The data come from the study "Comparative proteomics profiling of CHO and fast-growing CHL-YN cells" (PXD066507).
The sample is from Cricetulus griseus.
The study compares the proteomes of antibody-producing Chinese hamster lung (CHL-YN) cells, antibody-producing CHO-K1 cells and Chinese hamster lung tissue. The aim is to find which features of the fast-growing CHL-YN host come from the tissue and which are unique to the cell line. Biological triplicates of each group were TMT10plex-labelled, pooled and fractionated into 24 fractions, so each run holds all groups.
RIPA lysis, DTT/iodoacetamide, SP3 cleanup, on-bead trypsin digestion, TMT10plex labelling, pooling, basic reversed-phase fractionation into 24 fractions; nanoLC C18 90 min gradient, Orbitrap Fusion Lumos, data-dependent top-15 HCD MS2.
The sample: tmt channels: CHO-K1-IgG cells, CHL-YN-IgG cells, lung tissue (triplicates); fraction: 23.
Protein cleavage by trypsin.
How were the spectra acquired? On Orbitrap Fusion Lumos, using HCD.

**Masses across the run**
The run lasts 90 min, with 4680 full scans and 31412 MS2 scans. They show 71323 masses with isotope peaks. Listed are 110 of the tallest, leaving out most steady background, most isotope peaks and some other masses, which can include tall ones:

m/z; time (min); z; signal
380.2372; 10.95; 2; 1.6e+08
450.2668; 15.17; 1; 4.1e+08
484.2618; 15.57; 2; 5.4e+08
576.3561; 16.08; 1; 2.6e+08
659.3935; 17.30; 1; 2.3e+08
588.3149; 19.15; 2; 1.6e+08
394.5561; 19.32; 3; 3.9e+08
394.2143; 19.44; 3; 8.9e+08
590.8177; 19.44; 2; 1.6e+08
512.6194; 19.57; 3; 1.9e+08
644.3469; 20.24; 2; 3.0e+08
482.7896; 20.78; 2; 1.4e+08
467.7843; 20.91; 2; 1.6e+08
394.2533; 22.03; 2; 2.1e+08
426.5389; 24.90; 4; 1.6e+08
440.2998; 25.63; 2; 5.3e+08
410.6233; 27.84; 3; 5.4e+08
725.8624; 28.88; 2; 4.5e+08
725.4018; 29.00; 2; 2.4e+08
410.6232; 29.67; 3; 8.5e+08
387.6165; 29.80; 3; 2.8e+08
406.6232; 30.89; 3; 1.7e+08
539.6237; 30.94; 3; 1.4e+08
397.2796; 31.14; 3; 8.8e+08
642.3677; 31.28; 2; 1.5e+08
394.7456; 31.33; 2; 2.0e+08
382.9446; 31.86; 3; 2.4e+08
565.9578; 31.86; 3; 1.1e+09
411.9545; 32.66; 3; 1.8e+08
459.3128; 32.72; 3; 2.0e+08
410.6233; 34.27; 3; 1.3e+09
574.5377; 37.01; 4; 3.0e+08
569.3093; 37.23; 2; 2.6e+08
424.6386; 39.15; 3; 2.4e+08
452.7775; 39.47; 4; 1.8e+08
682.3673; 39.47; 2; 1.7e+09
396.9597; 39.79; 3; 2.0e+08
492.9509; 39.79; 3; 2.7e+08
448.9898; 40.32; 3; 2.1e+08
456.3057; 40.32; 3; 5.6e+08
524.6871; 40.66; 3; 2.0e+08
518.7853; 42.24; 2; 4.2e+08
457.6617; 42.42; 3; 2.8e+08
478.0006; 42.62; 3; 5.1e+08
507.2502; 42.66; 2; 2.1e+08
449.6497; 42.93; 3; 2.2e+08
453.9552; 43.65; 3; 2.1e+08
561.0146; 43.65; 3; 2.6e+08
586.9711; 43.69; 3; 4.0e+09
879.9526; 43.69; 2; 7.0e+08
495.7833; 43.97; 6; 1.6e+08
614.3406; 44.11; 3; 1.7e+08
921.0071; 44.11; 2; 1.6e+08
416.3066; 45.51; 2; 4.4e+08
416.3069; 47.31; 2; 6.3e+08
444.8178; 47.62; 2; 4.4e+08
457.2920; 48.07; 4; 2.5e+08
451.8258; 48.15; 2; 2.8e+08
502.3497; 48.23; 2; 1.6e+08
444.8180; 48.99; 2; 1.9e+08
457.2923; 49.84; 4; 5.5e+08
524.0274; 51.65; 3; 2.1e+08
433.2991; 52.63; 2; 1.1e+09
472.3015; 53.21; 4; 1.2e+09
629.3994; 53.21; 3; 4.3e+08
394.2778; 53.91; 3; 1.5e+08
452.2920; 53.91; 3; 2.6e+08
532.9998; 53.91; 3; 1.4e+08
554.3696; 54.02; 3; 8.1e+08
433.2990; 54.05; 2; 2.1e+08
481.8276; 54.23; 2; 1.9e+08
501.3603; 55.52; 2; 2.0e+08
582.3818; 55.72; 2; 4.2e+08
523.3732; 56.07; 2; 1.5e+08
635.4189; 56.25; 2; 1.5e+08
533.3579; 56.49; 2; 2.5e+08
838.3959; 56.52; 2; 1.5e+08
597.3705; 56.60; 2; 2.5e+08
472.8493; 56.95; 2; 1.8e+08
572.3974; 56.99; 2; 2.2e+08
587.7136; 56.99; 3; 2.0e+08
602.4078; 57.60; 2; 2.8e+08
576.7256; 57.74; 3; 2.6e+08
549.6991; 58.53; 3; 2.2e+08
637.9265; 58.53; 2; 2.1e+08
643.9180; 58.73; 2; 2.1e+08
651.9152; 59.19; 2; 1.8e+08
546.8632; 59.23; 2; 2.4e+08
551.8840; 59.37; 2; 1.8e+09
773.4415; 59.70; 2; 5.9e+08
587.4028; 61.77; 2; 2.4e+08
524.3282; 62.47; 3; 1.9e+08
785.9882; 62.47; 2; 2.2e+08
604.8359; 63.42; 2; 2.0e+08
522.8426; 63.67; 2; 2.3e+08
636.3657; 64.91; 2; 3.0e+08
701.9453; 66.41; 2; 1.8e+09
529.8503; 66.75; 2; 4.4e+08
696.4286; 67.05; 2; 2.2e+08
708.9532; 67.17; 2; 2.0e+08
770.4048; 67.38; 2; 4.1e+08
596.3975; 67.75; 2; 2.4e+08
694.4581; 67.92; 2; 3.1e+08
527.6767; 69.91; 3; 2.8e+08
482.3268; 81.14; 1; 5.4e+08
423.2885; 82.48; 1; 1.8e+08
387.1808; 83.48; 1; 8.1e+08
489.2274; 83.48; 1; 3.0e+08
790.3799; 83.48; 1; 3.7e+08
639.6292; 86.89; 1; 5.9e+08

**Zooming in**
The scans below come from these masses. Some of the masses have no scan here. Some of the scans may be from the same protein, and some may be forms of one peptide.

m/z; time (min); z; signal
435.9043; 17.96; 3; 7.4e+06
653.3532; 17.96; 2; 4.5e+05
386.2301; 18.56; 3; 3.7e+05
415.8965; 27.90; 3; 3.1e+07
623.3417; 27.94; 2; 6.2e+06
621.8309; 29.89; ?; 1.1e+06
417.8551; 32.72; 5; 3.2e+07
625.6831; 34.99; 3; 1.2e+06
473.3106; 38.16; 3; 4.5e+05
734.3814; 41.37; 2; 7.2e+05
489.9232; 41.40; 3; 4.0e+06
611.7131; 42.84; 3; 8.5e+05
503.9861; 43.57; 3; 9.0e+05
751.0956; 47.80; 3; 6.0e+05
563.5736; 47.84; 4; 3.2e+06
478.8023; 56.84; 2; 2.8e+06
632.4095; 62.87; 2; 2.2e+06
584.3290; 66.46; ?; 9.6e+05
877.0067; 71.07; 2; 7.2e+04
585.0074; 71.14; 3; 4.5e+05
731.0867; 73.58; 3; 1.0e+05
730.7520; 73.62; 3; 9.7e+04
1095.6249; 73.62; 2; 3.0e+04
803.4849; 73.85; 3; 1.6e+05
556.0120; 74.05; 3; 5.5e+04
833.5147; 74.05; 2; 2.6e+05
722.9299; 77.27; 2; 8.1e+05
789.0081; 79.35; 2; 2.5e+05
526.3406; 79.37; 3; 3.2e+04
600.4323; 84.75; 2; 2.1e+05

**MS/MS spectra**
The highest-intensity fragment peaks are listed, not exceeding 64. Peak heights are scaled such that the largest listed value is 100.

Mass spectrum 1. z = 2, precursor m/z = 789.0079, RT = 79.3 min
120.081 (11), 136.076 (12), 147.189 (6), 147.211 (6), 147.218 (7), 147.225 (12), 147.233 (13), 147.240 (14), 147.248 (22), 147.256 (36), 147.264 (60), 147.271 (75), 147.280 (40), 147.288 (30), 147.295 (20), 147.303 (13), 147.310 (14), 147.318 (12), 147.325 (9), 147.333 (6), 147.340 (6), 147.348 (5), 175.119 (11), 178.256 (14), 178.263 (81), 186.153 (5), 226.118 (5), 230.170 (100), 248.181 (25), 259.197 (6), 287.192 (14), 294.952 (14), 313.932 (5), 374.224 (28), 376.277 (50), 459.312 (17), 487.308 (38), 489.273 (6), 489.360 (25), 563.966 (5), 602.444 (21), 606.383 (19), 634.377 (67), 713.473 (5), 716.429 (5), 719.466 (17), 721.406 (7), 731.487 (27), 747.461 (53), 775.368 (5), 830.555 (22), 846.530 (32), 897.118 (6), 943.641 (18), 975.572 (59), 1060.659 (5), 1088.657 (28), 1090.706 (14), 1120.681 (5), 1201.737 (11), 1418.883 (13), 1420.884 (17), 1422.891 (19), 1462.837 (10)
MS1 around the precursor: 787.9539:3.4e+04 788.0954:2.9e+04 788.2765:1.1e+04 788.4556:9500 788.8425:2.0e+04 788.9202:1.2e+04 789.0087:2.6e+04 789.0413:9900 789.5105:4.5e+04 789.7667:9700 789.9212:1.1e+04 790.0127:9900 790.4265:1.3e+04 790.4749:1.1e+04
Hits:
  [TMT6plex]-GSLFIVELIK[TMT6plex] (secure)
Peak annotations:
120.081 → immonium F
230.170 → intact tag
259.197 → a1+
287.192 → b1+
374.224 → b2+
376.277 → y1+
459.312 → a3+
487.308 → b3+
489.273 → internal FIVE
489.360 → y2+
602.444 → y3+
606.383 → a4+
634.377 → b4+
713.473 → y4-H2O+
719.466 → a5+
731.487 → y4+
747.461 → b5+
830.555 → y5+
846.530 → b6+
943.641 → y6+
975.572 → b7+
1060.659 → a8+
1088.657 → b8+
1090.706 → y7+
1201.737 → b9+

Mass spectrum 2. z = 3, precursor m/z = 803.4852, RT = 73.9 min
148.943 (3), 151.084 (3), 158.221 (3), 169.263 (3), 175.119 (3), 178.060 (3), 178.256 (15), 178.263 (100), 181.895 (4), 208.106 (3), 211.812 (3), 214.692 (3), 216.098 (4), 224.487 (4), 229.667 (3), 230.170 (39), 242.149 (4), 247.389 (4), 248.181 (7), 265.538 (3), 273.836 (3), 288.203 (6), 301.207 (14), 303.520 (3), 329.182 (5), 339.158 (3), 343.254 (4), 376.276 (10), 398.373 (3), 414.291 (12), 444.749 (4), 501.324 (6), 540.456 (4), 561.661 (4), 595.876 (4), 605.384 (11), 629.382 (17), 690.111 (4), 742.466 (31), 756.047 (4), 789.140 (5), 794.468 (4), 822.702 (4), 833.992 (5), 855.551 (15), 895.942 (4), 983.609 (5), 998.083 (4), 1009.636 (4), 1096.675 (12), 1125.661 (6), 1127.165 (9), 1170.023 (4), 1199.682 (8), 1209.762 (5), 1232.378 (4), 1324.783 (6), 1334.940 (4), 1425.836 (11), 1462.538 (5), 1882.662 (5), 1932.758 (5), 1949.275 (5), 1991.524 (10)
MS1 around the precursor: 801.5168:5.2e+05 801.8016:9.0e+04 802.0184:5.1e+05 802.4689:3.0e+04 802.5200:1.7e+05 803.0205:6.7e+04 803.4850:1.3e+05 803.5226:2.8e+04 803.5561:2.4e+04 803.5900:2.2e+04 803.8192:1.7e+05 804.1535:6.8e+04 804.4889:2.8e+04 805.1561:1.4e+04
Hits:
  [TMT6plex]-AISQLLQTDLSEFK[TMT6plex]K[TMT6plex] (secure)
Peak annotations:
230.170 → intact tag
301.207 → b1+
329.182 → internal ISQ
376.276 → y1+
414.291 → b2+
501.324 → b3+
605.384 → y6++
629.382 → b4+
742.466 → b5+
833.992 → y10++
855.551 → b6+
983.609 → b7+
998.083 → y13++
1009.636 → y4+
1096.675 → y5+
1199.682 → b9+
1209.762 → y6+
1324.783 → y7+
1425.836 → y8+

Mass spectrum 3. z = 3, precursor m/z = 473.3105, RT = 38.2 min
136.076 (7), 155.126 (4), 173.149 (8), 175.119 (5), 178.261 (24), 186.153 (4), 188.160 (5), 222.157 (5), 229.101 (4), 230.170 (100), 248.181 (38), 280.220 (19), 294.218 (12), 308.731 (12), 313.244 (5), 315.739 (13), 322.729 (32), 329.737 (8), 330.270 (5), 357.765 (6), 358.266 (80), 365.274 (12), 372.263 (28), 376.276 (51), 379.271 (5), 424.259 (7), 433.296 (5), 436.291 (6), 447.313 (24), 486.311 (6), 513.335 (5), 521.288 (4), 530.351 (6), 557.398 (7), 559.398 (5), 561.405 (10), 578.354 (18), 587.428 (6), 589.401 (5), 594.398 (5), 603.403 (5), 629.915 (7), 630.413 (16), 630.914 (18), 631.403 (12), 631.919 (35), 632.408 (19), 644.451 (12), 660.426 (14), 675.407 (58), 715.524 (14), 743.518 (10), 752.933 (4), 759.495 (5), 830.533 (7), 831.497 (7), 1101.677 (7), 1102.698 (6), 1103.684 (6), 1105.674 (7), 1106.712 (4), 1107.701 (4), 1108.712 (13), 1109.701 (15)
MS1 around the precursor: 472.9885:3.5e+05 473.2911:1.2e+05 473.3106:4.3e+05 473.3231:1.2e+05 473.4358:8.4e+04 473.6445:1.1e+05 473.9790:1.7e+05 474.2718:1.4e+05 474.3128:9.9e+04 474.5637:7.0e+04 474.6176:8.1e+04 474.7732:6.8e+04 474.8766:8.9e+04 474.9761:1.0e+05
Hits:
  [TMT6plex]-K[TMT6plex]GVPMAK[TMT6plex] (secure)
Peak annotations:
230.170 → intact tag
294.218 → b1++
322.729 → b2++
358.266 → y1-H2O+
372.263 → b3++
376.276 → y1+
447.313 → y2+
486.311 → b5++
578.354 → y3+
587.428 → b1+
644.451 → b2+
675.407 → y4+
715.524 → a3+
743.518 → b3+
831.497 → y6+
Another precursor seems to contribute: [TMT6plex]-K[TMT6plex]AVGGLGK[TMT6plex] (3+), giving y2+ 433.296, y4+ 603.403, y5+ 660.426, y6+ 759.495, y7+ 830.533

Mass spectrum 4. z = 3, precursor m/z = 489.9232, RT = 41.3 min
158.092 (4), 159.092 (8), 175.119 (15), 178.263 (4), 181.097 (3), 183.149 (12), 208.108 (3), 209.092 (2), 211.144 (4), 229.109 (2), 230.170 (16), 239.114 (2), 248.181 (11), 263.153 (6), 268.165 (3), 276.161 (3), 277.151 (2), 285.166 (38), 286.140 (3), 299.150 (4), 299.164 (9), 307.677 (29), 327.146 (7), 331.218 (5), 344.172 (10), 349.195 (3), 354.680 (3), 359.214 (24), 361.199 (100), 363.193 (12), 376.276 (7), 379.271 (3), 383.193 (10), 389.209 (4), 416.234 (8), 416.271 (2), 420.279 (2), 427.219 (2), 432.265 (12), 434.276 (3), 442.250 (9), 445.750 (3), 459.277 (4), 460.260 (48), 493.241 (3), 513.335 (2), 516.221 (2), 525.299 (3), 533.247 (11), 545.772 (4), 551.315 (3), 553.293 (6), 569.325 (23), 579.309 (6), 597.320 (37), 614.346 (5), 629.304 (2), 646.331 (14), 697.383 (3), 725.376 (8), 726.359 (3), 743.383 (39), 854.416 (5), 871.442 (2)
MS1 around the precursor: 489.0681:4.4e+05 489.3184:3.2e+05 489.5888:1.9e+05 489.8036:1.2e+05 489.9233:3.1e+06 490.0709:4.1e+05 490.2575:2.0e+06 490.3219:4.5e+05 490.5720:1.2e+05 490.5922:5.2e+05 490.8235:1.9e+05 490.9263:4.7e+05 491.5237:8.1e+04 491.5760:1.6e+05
Hits:
  [TMT6plex]-ETHQPLGDWR (secure)
Peak annotations:
158.092 → y1-NH3+
159.092 → immonium W
175.119 → y1+
183.149 → internal PL-CO
211.144 → internal PL
230.170 → intact tag
239.114 → internal TH
268.165 → internal PLG
286.140 → internal LGD
299.164 → b3++
331.218 → a1+
344.172 → y2-NH3+
354.680 → b4-NH3++
359.214 → b1+
361.199 → y2+
363.193 → b4++
383.193 → internal PLGD
427.219 → y7-H2O++
432.265 → a2+
442.250 → b2-H2O+
460.260 → b2+
516.221 → y4-NH3+
533.247 → y4+
545.772 → b8-NH3++
569.325 → a3+
579.309 → b3-H2O+
597.320 → b3+
629.304 → y5-NH3+
646.331 → y5+
697.383 → a4+
725.376 → b4+
726.359 → y6-NH3+
743.383 → y6+
854.416 → y7-NH3+
871.442 → y7+

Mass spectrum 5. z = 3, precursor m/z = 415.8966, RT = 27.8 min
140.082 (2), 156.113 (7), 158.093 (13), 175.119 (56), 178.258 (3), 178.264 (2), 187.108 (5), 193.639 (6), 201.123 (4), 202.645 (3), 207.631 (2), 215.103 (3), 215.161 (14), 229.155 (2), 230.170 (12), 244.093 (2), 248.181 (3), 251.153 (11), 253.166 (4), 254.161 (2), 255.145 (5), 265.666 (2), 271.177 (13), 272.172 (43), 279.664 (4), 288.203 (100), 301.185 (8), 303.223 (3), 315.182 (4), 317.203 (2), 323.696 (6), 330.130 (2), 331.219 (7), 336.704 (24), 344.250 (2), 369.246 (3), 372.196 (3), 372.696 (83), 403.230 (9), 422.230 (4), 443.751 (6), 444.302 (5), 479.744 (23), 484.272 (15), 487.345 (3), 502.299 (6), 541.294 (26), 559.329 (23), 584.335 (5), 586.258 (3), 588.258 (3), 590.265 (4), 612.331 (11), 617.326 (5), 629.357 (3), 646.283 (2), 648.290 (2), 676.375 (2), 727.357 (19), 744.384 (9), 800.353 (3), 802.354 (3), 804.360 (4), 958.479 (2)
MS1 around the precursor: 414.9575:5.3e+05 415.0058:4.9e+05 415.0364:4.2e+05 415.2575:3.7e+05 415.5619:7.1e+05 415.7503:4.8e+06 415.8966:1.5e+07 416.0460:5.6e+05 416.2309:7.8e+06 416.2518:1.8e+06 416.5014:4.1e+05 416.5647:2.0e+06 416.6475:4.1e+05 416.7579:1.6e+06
Hits:
  [TMT6plex]-RDGADVDLR (secure)
Peak annotations:
158.093 → y1-NH3+
175.119 → y1+
187.108 → internal DV-CO
193.639 → b1++
215.103 → internal DV
230.170 → intact tag
244.093 → internal DGA
251.153 → b2++
271.177 → y2-NH3+
279.664 → b3++
288.203 → y2+
315.182 → b4++
330.130 → internal DVD
372.696 → b5++
403.230 → y3+
422.230 → b6++
479.744 → b7++
484.272 → b2-NH3+
502.299 → y4+
541.294 → b3-NH3+
612.331 → b4-NH3+
617.326 → y5+
629.357 → b4+
727.357 → b5-NH3+
744.384 → b5+
958.479 → b7+

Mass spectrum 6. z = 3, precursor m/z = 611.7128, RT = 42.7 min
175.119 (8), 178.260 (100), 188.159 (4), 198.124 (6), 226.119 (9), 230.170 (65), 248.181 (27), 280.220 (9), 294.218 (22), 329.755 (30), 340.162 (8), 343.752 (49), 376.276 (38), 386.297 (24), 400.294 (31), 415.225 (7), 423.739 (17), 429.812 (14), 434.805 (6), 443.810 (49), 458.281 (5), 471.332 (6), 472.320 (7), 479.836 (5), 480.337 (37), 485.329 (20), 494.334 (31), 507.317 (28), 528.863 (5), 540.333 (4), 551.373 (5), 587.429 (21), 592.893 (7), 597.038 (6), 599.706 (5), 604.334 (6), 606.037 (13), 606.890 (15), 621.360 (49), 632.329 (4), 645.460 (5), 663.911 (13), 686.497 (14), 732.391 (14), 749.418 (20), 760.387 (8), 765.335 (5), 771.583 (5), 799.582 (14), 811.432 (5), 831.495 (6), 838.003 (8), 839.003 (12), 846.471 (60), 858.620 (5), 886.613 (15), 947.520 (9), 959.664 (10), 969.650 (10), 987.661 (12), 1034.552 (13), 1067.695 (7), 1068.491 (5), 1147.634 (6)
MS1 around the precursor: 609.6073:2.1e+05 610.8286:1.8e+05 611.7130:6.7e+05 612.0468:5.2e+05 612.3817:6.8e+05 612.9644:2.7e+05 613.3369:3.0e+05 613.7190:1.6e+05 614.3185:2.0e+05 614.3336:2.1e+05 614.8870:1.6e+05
Hits:
  [TMT6plex]-K[TMT6plex]VISTPQNMK[TMT6plex] (secure)
Peak annotations:
198.124 → internal PQ-CO
226.119 → internal PQ
230.170 → intact tag
294.218 → b1++
340.162 → internal PQN
343.752 → b2++
376.276 → y1+
400.294 → b3++
415.225 → y5-NH3++
423.739 → y5++
434.805 → b4-H2O++
443.810 → b4++
485.329 → b5-H2O++
494.334 → b5++
507.317 → y2+
587.429 → b1+
604.334 → y3-NH3+
606.037 → p-NH3+++
606.890 → b7++
621.360 → y3+
663.911 → b8++
686.497 → b2+
732.391 → y4-NH3+
749.418 → y4+
771.583 → a3+
799.582 → b3+
846.471 → y5+
858.620 → a4+
886.613 → b4+
947.520 → y6+
959.664 → a5+
969.650 → b5-H2O+
987.661 → b5+
1034.552 → y7+
1067.695 → b6-NH3+
1147.634 → y8+

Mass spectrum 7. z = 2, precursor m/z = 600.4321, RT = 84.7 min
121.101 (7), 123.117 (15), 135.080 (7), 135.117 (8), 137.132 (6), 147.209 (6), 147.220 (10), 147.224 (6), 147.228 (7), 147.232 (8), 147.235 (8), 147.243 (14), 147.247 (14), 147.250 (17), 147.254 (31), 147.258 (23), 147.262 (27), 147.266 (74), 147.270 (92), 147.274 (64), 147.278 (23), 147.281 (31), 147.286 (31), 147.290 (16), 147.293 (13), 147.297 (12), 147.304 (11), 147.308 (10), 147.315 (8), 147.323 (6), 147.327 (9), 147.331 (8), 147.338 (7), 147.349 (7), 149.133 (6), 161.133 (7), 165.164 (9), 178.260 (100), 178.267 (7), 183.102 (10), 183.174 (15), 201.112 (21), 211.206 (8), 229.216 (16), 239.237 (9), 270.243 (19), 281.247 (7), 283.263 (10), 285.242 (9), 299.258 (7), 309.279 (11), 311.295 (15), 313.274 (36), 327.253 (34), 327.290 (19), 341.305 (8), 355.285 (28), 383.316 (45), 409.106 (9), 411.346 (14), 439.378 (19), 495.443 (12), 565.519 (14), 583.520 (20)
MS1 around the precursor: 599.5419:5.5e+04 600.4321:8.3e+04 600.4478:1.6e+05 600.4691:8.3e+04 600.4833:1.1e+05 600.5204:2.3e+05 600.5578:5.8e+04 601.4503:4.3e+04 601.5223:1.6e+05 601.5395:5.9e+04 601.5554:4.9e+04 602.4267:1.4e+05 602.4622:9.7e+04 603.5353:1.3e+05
Hits: unassigned

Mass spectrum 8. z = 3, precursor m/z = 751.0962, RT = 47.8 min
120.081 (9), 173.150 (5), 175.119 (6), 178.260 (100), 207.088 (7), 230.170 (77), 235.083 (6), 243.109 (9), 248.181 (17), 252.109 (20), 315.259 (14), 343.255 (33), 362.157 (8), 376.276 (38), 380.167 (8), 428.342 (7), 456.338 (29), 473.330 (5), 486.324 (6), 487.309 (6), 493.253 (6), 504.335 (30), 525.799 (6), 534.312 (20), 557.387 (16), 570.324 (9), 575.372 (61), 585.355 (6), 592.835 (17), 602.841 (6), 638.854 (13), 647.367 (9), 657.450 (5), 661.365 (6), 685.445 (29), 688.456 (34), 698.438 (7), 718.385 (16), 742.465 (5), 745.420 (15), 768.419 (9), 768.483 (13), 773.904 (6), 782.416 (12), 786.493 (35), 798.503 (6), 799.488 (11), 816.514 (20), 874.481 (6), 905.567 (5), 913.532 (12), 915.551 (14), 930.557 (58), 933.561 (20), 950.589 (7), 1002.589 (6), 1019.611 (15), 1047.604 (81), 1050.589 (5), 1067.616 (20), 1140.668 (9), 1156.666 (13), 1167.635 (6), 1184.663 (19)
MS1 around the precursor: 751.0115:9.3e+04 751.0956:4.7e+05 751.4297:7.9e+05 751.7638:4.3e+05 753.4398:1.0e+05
Hits:
  [TMT6plex]-LITQTFNHHNQLAQK[TMT6plex] (secure)
Peak annotations:
120.081 → immonium F
230.170 → intact tag
243.109 → internal NQ
252.109 → internal NH
315.259 → a1+
343.255 → b1+
376.276 → y1+
380.167 → internal HNQ
428.342 → a2+
456.338 → b2+
486.324 → y2-H2O+
487.309 → y2-NH3+
493.253 → internal HNQL
504.335 → y2+
525.799 → y7-NH3++
534.312 → y7++
557.387 → b3+
575.372 → y3+
592.835 → b8++
602.841 → y8++
657.450 → a4+
661.365 → b9++
685.445 → b4+
688.456 → y4+
718.385 → b10++
745.420 → p-NH3+++
768.483 → b5-H2O+
773.904 → b11-NH3++
782.416 → b11++
786.493 → b5+
799.488 → y5-NH3+
816.514 → y5+
874.481 → b13++
905.567 → a6+
913.532 → y6-NH3+
915.551 → b6-H2O+
930.557 → y6+
933.561 → b6+
1019.611 → a7+
1047.604 → b7+
1050.589 → y7-NH3+
1067.616 → y7+
1156.666 → a8+
1167.635 → b8-NH3+
1184.663 → b8+

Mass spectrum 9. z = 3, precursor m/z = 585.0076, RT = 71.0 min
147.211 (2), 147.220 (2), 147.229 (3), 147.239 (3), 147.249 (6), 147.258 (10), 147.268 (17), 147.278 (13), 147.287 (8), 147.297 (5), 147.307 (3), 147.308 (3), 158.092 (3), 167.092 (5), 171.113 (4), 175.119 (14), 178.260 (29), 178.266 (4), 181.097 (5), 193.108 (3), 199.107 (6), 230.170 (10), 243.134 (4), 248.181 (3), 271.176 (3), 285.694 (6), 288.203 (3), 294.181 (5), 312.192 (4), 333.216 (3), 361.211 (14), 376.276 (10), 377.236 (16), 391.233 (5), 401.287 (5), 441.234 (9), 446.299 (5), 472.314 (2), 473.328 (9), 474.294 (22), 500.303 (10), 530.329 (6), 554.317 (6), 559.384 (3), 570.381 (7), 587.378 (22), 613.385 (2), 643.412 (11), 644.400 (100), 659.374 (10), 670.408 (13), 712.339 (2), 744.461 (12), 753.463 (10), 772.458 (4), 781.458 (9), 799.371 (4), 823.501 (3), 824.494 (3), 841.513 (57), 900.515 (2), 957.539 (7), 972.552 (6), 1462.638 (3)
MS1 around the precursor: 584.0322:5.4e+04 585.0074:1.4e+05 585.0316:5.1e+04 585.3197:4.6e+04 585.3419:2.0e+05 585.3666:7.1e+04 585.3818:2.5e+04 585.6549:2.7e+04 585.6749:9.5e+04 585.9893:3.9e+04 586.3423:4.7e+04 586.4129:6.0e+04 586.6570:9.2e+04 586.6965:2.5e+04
Hits:
  [TMT6plex]-MLLGHMPTIELLR (secure)
Peak annotations:
158.092 → y1-NH3+
171.113 → internal LG
175.119 → y1+
181.097 → internal PT-H2O
199.107 → internal PT
230.170 → intact tag
243.134 → internal IE
271.176 → y2-NH3+
288.203 → y2+
294.181 → internal PTI-H2O
312.192 → internal PTI
333.216 → a1+
361.211 → b1+
391.233 → b5++
401.287 → y3+
441.234 → internal PTIE
446.299 → a2+
474.294 → b2+
530.329 → y4+
554.317 → internal PTIEL
559.384 → a3+
587.378 → b3+
643.412 → y5+
644.400 → b4+
744.461 → y6+
753.463 → a5+
781.458 → b5+
823.501 → y7-H2O+
824.494 → y7-NH3+
841.513 → y7+
972.552 → y8+

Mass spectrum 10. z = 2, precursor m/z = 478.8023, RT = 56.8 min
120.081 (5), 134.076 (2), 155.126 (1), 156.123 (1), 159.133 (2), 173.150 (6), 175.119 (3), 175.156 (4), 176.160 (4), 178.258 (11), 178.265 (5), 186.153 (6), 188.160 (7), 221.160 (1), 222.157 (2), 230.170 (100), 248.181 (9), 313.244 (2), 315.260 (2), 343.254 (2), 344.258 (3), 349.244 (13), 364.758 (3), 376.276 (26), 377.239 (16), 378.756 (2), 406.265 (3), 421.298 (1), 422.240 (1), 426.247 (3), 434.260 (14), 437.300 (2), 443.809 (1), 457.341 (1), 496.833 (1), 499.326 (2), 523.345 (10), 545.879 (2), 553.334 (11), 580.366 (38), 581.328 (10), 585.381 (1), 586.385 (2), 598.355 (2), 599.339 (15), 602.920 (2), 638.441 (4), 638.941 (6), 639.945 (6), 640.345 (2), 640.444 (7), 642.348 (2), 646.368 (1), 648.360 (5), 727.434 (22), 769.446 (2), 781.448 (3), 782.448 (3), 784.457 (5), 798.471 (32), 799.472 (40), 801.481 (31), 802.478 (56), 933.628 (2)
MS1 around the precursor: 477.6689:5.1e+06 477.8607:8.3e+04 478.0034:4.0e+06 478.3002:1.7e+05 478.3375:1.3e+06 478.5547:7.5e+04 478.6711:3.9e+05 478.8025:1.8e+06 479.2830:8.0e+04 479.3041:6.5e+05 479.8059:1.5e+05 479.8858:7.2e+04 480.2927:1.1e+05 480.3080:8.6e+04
Hits: no confident match

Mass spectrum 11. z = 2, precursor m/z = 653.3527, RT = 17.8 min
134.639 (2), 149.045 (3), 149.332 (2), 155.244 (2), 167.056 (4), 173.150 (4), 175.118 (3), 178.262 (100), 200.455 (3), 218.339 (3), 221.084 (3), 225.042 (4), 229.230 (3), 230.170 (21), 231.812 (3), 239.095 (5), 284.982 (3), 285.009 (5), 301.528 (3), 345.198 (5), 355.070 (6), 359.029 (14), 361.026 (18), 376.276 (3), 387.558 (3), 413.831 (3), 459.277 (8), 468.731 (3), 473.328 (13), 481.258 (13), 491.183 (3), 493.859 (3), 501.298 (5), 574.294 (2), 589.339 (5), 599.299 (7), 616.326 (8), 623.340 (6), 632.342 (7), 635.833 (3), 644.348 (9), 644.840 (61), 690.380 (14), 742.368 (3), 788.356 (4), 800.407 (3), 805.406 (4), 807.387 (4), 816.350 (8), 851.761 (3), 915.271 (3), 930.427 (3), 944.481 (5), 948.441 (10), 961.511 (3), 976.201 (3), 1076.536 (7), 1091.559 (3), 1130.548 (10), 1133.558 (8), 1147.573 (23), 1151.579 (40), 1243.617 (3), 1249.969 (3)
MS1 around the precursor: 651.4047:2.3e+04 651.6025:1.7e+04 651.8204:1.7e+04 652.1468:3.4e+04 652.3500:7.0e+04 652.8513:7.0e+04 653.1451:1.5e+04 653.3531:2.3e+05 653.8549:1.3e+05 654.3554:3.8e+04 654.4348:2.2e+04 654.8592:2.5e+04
Hits:
  [TMT6plex]-DRDGC[Carbamidomethyl]PK[TMT6plex] (probable)
Peak annotations:
230.170 → intact tag
345.198 → b1+
376.276 → y1+
473.328 → y2+
481.258 → y6++
501.298 → b2+
599.299 → b3-NH3+
616.326 → b3+
644.348 → p-H2O++
644.840 → p-NH3++
690.380 → y4+
805.406 → y5+
816.350 → b5-NH3+
930.427 → b6+
944.481 → y6-NH3+
961.511 → y6+

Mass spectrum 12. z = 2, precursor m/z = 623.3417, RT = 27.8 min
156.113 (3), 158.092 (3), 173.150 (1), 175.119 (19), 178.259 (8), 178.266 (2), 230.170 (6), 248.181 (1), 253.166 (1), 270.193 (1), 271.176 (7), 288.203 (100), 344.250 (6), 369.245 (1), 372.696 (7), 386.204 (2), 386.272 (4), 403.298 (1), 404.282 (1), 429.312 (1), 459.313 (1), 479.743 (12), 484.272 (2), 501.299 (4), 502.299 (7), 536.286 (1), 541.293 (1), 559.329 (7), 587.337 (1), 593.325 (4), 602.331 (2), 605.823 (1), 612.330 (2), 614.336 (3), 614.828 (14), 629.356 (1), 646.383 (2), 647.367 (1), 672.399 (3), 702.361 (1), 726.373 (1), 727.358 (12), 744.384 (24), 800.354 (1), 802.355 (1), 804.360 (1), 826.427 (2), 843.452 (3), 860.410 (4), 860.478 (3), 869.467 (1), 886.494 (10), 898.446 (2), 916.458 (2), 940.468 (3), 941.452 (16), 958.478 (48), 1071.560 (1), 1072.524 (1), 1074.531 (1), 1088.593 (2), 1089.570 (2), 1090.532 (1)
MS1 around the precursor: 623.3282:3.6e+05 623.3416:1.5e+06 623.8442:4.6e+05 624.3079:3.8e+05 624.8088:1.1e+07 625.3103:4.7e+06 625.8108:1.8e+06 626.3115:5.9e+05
Same neutral mass as scan 5, in a different charge state and at about the same time. The peaks in common include that scan's b4+, b5+, b5++, b7+, b7++, y1+, y2+ and y4+.
Hits:
  [TMT6plex]-RDGADVDLR (secure)
Peak annotations:
158.092 → y1-NH3+
175.119 → y1+
230.170 → intact tag
270.193 → y2-H2O+
271.176 → y2-NH3+
288.203 → y2+
372.696 → b5++
386.204 → y3-NH3+
386.272 → b1+
479.743 → b7++
484.272 → b2-NH3+
501.299 → b2+
502.299 → y4+
536.286 → b8++
541.293 → b3-NH3+
612.330 → b4-NH3+
614.336 → p-H2O++
614.828 → p-NH3++
629.356 → b4+
726.373 → b5-H2O+
727.358 → b5-NH3+
744.384 → b5+
826.427 → b6-NH3+
843.452 → b6+
860.410 → y8+
940.468 → b7-H2O+
941.452 → b7-NH3+
958.478 → b7+
1071.560 → b8+

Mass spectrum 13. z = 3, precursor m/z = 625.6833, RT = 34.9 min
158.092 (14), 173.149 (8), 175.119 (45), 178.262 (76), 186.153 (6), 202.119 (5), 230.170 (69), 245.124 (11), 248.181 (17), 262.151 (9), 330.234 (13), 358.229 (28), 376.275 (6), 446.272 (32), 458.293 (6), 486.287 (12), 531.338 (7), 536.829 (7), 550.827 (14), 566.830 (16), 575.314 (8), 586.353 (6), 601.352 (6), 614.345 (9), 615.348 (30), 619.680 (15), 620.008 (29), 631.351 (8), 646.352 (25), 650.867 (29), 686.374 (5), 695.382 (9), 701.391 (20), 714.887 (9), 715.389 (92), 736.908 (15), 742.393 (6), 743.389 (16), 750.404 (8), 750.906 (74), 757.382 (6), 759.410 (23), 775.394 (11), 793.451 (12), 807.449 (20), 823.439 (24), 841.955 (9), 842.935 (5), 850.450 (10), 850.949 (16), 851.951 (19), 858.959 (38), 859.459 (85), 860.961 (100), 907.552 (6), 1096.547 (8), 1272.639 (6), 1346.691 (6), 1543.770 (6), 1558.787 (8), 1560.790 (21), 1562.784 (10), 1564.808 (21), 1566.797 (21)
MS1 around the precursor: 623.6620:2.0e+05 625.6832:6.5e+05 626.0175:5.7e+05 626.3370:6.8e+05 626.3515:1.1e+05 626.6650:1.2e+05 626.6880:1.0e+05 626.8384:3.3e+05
Hits:
  [TMT6plex]-QQQEK[TMT6plex]EAEALSR (secure)
Peak annotations:
158.092 → y1-NH3+
175.119 → y1+
230.170 → intact tag
245.124 → y2-NH3+
262.151 → y2+
330.234 → a1+
358.229 → b1+
446.272 → y4+
458.293 → a2+
486.287 → b2+
550.827 → b5++
566.830 → y8++
575.314 → y5+
586.353 → a3+
614.345 → b3+
615.348 → b6++
619.680 → p-H2O+++
620.008 → p-NH3+++
631.351 → y9++
646.352 → y6+
650.867 → b7++
686.374 → y10-H2O++
695.382 → y10++
715.389 → b8++
742.393 → b9-NH3++
743.389 → b4+
750.404 → y11-H2O++
750.906 → b9++
757.382 → y7-H2O+
759.410 → y11++
775.394 → y7+
807.449 → b10++
841.955 → b11-H2O++

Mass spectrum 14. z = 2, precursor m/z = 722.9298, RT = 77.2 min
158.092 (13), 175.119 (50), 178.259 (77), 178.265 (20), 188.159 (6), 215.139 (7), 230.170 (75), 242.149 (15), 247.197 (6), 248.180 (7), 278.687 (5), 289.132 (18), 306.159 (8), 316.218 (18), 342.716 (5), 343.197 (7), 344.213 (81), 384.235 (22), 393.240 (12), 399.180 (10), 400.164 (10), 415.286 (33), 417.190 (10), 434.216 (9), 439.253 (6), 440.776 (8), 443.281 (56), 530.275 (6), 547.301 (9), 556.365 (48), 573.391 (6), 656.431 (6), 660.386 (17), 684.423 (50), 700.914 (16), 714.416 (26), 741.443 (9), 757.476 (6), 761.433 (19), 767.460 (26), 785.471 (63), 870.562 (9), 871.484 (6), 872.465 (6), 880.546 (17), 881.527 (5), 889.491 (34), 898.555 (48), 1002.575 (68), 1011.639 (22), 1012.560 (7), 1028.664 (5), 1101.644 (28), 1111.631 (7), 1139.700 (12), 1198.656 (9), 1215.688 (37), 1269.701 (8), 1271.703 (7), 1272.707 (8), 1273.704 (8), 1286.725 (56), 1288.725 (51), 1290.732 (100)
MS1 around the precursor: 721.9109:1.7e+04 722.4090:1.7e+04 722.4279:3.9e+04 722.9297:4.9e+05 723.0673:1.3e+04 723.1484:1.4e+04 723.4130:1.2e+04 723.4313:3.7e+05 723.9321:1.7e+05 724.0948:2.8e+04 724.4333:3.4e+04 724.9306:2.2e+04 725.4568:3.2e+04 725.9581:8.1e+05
Hits:
  [TMT6plex]-NVLQTLLQMR (secure)
Peak annotations:
158.092 → y1-NH3+
175.119 → y1+
215.139 → internal TL
230.170 → intact tag
242.149 → internal LQ
289.132 → y2-NH3+
306.159 → y2+
316.218 → a1+
343.197 → internal LQT
344.213 → b1+
415.286 → a2+
417.190 → y3-NH3+
434.216 → y3+
443.281 → b2+
530.275 → y4-NH3+
547.301 → y4+
556.365 → b3+
656.431 → a4+
660.386 → y5+
684.423 → b4+
714.416 → p-NH3++
757.476 → a5+
761.433 → y6+
767.460 → b5-H2O+
785.471 → b5+
870.562 → a6+
871.484 → y7-H2O+
872.465 → y7-NH3+
880.546 → b6-H2O+
881.527 → b6-NH3+
889.491 → y7+
898.555 → b6+
1002.575 → y8+
1011.639 → b7+
1101.644 → y9+
1139.700 → b8+

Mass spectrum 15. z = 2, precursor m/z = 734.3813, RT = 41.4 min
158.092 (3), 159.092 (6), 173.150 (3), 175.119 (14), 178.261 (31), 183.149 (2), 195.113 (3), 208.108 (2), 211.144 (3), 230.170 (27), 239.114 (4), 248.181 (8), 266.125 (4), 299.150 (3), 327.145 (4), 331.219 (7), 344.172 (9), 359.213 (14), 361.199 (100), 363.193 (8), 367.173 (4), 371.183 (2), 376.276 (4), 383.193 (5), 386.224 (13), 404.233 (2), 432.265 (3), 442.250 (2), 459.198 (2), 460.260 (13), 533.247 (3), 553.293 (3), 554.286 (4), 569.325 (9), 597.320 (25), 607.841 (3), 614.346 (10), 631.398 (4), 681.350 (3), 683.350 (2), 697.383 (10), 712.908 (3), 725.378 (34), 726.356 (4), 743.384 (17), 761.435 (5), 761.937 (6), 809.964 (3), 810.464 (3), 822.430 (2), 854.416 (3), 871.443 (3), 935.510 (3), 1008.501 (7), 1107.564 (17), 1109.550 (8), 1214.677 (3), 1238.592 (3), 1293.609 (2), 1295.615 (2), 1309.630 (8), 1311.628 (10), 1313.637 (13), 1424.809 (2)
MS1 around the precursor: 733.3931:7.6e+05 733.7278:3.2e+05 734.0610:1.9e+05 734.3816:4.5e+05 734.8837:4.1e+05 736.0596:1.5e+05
Same neutral mass as scan 4, at another charge and at about the same time. The peaks in common include scan 4's b2+, b3+, b4+, y1+, y2+, y4+, y6+ and y7+.
Hits:
  [TMT6plex]-ETHQPLGDWR (secure)
Peak annotations:
158.092 → y1-NH3+
159.092 → immonium W
175.119 → y1+
183.149 → internal PL-CO
211.144 → internal PL
230.170 → intact tag
239.114 → internal TH
266.125 → internal HQ
331.219 → a1+
344.172 → y2-NH3+
359.213 → b1+
361.199 → y2+
363.193 → y6-H2O++
367.173 → internal THQ
383.193 → internal PLGD
432.265 → a2+
442.250 → b2-H2O+
459.198 → y3-NH3+
460.260 → b2+
533.247 → y4+
554.286 → b8++
569.325 → a3+
597.320 → b3+
697.383 → a4+
725.378 → b4+
726.356 → y6-NH3+
743.384 → y6+
822.430 → b5+
854.416 → y7-NH3+
871.443 → y7+
935.510 → b6+
1008.501 → y8+
1107.564 → b8+
1109.550 → y9+

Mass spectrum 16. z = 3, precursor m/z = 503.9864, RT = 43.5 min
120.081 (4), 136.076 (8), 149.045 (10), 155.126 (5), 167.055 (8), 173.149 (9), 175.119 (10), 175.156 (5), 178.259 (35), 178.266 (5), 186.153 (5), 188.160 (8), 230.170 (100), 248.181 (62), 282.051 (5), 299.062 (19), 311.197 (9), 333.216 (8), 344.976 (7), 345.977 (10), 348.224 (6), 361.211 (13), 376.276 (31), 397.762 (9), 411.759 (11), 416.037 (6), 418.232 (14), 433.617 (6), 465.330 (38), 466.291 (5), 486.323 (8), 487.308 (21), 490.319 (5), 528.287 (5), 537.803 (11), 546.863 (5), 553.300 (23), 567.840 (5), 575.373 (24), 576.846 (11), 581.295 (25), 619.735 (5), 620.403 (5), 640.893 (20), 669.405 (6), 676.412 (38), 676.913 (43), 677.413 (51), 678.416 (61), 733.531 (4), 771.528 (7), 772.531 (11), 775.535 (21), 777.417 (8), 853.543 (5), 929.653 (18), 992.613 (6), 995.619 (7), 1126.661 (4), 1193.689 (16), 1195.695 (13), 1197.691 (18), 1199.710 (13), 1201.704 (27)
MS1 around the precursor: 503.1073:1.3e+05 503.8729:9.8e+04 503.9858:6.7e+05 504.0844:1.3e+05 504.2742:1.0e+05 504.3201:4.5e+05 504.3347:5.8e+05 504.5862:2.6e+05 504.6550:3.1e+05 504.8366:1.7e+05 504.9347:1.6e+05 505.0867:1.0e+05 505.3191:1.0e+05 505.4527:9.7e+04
Hits:
  [TMT6plex]-MGYPVK[TMT6plex]K[TMT6plex] (secure)
Peak annotations:
136.076 → immonium Y
230.170 → intact tag
333.216 → a1+
361.211 → b1+
376.276 → y1+
418.232 → b2+
465.330 → y4++
546.863 → y5++
553.300 → a3+
567.840 → b6++
575.373 → y6++
581.295 → b3+
733.531 → y2+
777.417 → b5+
929.653 → y4+

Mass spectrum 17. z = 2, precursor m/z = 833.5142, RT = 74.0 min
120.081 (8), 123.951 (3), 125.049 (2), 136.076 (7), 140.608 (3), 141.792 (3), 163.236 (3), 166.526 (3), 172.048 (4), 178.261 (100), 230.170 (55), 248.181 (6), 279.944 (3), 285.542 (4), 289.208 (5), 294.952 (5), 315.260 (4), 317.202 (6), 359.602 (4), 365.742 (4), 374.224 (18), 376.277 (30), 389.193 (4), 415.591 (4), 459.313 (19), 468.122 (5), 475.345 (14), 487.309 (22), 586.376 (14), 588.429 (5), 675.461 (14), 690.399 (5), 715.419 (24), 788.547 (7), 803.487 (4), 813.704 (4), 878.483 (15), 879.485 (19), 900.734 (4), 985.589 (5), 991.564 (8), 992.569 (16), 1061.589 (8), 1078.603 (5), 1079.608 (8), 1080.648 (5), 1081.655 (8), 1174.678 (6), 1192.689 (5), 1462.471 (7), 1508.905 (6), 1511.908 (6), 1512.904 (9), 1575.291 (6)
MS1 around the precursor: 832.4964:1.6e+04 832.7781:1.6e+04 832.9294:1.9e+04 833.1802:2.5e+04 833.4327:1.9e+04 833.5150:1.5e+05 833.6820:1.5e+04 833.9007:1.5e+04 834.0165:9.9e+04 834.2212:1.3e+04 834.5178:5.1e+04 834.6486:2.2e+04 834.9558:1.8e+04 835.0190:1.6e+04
Hits:
  [TMT6plex]-SGIVEYLSLVK[TMT6plex] (secure)
Peak annotations:
136.076 → immonium Y
230.170 → intact tag
289.208 → a1+
317.202 → b1+
374.224 → b2+
376.277 → y1+
459.313 → a3+
475.345 → y2+
487.309 → b3+
586.376 → b4+
588.429 → y3+
675.461 → y4+
715.419 → b5+
788.547 → y5+
878.483 → b6+
991.564 → b7+
1078.603 → b8+
1080.648 → y7+

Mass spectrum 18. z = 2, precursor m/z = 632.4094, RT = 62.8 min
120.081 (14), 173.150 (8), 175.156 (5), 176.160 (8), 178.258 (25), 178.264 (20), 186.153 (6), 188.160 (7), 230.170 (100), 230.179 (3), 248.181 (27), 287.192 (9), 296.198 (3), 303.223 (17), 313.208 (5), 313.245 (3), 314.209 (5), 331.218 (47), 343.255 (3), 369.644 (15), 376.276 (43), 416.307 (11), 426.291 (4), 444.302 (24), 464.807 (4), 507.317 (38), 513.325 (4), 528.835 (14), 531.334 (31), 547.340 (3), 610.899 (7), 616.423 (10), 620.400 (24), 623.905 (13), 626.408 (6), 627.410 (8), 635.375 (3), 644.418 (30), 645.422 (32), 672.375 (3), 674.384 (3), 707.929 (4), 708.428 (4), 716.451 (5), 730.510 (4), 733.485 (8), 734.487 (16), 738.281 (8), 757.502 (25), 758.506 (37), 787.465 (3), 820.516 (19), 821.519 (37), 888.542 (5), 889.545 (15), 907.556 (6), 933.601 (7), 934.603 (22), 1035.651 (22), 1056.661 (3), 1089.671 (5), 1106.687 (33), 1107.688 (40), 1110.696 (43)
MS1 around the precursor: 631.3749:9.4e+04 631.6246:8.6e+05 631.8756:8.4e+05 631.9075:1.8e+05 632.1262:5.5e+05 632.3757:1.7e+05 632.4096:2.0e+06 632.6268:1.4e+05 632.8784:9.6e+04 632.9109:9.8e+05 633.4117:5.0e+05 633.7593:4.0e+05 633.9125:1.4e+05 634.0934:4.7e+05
Hits:
  [TMT6plex]-TISLIMK[TMT6plex] (secure)
Peak annotations:
230.170 → intact tag
296.198 → internal ISL-H2O
303.223 → a1+
314.209 → internal ISL
331.218 → b1+
376.276 → y1+
416.307 → a2+
426.291 → b2-H2O+
444.302 → b2+
507.317 → y2+
513.325 → b3-H2O+
531.334 → b3+
616.423 → a4+
620.400 → y3+
626.408 → b4-H2O+
644.418 → b4+
733.485 → y4+
757.502 → b5+
820.516 → y5+
888.542 → b6+
933.601 → y6+

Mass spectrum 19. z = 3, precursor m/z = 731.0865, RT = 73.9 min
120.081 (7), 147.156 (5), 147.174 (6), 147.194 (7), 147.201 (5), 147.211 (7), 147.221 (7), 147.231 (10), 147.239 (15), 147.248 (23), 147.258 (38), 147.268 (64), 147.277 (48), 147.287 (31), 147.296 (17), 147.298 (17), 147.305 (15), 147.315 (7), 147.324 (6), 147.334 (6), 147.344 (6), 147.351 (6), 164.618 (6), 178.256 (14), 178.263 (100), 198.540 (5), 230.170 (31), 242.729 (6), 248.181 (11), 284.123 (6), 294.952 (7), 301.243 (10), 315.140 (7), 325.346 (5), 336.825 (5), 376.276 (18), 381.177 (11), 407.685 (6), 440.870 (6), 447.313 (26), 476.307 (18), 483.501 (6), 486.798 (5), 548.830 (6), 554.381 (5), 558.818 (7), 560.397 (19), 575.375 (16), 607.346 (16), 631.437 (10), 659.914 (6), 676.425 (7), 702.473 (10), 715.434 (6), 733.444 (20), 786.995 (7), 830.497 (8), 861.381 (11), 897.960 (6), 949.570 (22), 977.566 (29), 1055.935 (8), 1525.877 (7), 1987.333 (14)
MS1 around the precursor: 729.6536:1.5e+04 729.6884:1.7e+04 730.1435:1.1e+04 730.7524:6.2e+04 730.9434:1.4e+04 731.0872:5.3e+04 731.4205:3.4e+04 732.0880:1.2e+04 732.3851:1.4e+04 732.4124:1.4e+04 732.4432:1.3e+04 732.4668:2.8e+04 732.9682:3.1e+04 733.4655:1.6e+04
Hits:
  [TMT6plex]-VFVTGPFPPEGMAALAK[TMT6plex] as its M+1 isotope (secure)
Peak annotations:
120.081 → immonium F
230.170 → intact tag
284.123 → internal PEG
301.243 → a1+
376.276 → y1+
381.177 → internal PPEG
447.313 → y2+
476.307 → b2+
558.818 → y9++
560.397 → y3+
575.375 → b3+
607.346 → y10++
631.437 → y4+
676.425 → b4+
702.473 → y5+
715.434 → b5-H2O+
733.444 → b5+
830.497 → b6+
949.570 → a7+
977.566 → b7+

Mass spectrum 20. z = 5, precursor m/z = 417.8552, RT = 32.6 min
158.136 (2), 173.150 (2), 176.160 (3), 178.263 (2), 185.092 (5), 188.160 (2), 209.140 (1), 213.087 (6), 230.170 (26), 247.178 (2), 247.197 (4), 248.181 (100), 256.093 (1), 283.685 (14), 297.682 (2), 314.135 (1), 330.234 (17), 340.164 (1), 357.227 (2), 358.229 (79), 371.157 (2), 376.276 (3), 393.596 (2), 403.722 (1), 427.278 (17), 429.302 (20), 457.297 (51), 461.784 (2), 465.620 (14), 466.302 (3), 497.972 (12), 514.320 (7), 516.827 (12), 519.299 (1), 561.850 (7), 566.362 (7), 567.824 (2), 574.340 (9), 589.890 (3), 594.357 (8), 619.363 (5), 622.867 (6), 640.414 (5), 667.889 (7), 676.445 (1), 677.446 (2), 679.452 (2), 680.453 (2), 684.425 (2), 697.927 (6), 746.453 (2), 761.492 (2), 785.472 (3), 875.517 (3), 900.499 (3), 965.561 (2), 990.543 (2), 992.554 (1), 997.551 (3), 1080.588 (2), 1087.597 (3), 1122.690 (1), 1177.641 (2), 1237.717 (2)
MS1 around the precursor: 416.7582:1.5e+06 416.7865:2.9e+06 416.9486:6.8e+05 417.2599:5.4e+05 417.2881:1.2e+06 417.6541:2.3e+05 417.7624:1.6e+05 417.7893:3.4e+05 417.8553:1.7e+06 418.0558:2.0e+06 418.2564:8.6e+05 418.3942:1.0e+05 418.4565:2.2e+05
Hits: unassigned

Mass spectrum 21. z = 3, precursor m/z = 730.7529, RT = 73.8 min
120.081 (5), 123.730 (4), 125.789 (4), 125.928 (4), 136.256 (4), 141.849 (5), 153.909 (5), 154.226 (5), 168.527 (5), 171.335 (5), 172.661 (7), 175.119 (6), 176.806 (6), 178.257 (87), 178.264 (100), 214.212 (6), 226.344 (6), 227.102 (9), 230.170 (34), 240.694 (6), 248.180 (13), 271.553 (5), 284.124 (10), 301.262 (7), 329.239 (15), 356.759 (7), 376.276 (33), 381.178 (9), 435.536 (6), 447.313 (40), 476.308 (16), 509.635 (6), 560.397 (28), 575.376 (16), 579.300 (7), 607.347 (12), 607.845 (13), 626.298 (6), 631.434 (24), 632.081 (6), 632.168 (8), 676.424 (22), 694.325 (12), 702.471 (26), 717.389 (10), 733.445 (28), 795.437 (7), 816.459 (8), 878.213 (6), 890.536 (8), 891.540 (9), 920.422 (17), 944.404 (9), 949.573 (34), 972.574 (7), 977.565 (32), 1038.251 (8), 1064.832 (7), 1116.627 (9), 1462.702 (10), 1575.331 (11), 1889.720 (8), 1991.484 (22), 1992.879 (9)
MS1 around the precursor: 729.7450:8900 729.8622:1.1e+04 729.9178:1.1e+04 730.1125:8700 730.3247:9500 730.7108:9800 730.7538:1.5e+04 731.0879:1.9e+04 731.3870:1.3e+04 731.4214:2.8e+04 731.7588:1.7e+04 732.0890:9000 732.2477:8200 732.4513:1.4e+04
Hits:
  [TMT6plex]-VFVTGPFPPEGMAALAK[TMT6plex] (secure)
Peak annotations:
120.081 → immonium F
230.170 → intact tag
284.124 → internal PEG
329.239 → b1+
376.276 → y1+
381.178 → internal PPEG
447.313 → y2+
476.308 → b2+
560.397 → y3+
575.376 → b3+
607.347 → y10++
607.845 → y10++ iso1
631.434 → y4+
676.424 → b4+
702.471 → y5+
733.445 → b5+
890.536 → y7+
891.540 → y7+ iso1
949.573 → a7+
977.565 → b7+
1116.627 → y9+

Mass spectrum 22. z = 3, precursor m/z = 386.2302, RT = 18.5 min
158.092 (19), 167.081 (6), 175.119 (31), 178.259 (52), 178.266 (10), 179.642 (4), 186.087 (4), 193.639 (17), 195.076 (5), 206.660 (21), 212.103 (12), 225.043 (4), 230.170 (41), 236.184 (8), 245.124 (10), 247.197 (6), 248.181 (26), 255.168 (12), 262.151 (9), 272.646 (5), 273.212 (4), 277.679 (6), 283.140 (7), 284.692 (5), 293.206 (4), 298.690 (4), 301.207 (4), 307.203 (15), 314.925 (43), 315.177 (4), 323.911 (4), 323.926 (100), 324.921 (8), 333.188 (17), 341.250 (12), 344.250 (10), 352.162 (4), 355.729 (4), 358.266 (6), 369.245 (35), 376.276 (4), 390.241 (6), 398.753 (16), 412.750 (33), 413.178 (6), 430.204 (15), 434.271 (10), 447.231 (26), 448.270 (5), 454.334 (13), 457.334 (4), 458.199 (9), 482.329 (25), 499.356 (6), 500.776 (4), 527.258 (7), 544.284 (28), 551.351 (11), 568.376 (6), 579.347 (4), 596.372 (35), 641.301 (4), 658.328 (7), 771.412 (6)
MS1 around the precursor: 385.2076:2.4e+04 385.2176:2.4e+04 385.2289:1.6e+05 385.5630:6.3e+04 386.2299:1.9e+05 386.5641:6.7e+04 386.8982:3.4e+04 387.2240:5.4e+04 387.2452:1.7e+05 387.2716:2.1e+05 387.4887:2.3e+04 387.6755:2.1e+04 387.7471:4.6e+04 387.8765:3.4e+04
Hits:
  [TMT6plex]-RLNPNASR (secure)
Peak annotations:
158.092 → y1-NH3+
175.119 → y1+
193.639 → b1++
230.170 → intact tag
245.124 → y2-NH3+
262.151 → y2+
272.646 → y5++
283.140 → internal PNA
298.690 → b3-NH3++
307.203 → b3++
315.177 → y3-H2O+
333.188 → y3+
355.729 → b4++
412.750 → b5++
430.204 → y4-NH3+
447.231 → y4+
448.270 → b6++
482.329 → b2-NH3+
499.356 → b2+
527.258 → y5-NH3+
544.284 → y5+
596.372 → b3-NH3+
641.301 → y6-NH3+
658.328 → y6+
771.412 → y7+

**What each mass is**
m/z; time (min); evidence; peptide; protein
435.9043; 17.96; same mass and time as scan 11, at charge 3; [TMT6plex]-DRDGC[Carbamidomethyl]PK[TMT6plex]; Phf5a
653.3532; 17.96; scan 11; [TMT6plex]-DRDGC[Carbamidomethyl]PK[TMT6plex]; Phf5a
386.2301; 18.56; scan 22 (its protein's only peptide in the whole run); [TMT6plex]-RLNPNASR; RNA-binding protein NOB1 (A0A8C2LNC0) (rests on one peptide)
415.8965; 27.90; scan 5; [TMT6plex]-RDGADVDLR; Caspase-1 (A0A8C2LN56)
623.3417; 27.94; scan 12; [TMT6plex]-RDGADVDLR; Caspase-1 (A0A8C2LN56)
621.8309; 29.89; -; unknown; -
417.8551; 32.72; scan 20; unknown; -
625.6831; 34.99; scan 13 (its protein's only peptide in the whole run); [TMT6plex]-QQQEK[TMT6plex]EAEALSR; Pym1 (rests on one peptide)
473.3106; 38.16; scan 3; [TMT6plex]-K[TMT6plex]GVPMAK[TMT6plex]; Mitochondrial ribosomal protein S35 (A0A8C2MKH3)
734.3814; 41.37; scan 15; [TMT6plex]-ETHQPLGDWR; Multifunctional fusion protein (A0A8C2MZM0)
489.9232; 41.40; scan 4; [TMT6plex]-ETHQPLGDWR; Multifunctional fusion protein (A0A8C2MZM0)
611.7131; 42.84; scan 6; [TMT6plex]-K[TMT6plex]VISTPQNMK[TMT6plex]; Prim1
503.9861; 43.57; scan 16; [TMT6plex]-MGYPVK[TMT6plex]K[TMT6plex]; Mitochondrial ribosomal protein S35 (A0A8C2MKH3)
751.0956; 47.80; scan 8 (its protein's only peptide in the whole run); [TMT6plex]-LITQTFNHHNQLAQK[TMT6plex]; Nudc (rests on one peptide)
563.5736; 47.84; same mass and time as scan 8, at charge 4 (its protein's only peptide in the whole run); [TMT6plex]-LITQTFNHHNQLAQK[TMT6plex]; Nudc (rests on one peptide)
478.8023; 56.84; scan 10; unknown; -
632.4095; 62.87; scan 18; [TMT6plex]-TISLIMK[TMT6plex]; Sqor
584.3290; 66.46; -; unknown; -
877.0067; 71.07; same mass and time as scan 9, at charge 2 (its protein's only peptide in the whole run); [TMT6plex]-MLLGHMPTIELLR; PCI domain-containing protein 2 (G3HK55) (rests on one peptide)
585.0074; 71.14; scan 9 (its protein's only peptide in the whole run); [TMT6plex]-MLLGHMPTIELLR; PCI domain-containing protein 2 (G3HK55) (rests on one peptide)
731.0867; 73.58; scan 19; [TMT6plex]-VFVTGPFPPEGMAALAK[TMT6plex] as its M+1 isotope; Grhpr
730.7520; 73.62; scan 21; [TMT6plex]-VFVTGPFPPEGMAALAK[TMT6plex]; Grhpr
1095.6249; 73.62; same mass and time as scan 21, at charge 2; [TMT6plex]-VFVTGPFPPEGMAALAK[TMT6plex]; Grhpr
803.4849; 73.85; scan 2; [TMT6plex]-AISQLLQTDLSEFK[TMT6plex]K[TMT6plex]; Ppm1f
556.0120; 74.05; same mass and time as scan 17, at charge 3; [TMT6plex]-SGIVEYLSLVK[TMT6plex]; Prim1
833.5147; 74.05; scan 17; [TMT6plex]-SGIVEYLSLVK[TMT6plex]; Prim1
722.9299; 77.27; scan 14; [TMT6plex]-NVLQTLLQMR; Mitochondrial ribosomal protein S35 (A0A8C2MKH3)
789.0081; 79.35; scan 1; [TMT6plex]-GSLFIVELIK[TMT6plex]; Caspase-1 (A0A8C2LN56)
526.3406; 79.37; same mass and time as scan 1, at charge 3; [TMT6plex]-GSLFIVELIK[TMT6plex]; Caspase-1 (A0A8C2LN56)
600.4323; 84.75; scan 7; unknown; -

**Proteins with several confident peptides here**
- Scans 1, 5 and 12: 2 peptides of Caspase-1 (LOC100759171, A0A8C2LN56). These scans cover residues 178-186 and 344-353 of its 402 residues.
- Scans 3, 14 and 16: 3 peptides of Mitochondrial ribosomal protein S35 (A0A8C2MKH3). These scans cover residues 84-96 and 258-267 of its 321 residues.
- Scans 6 and 17: 2 peptides of DNA primase (Prim1, G3HRM7). These scans cover residues 183-193 and 274-283 of its 419 residues.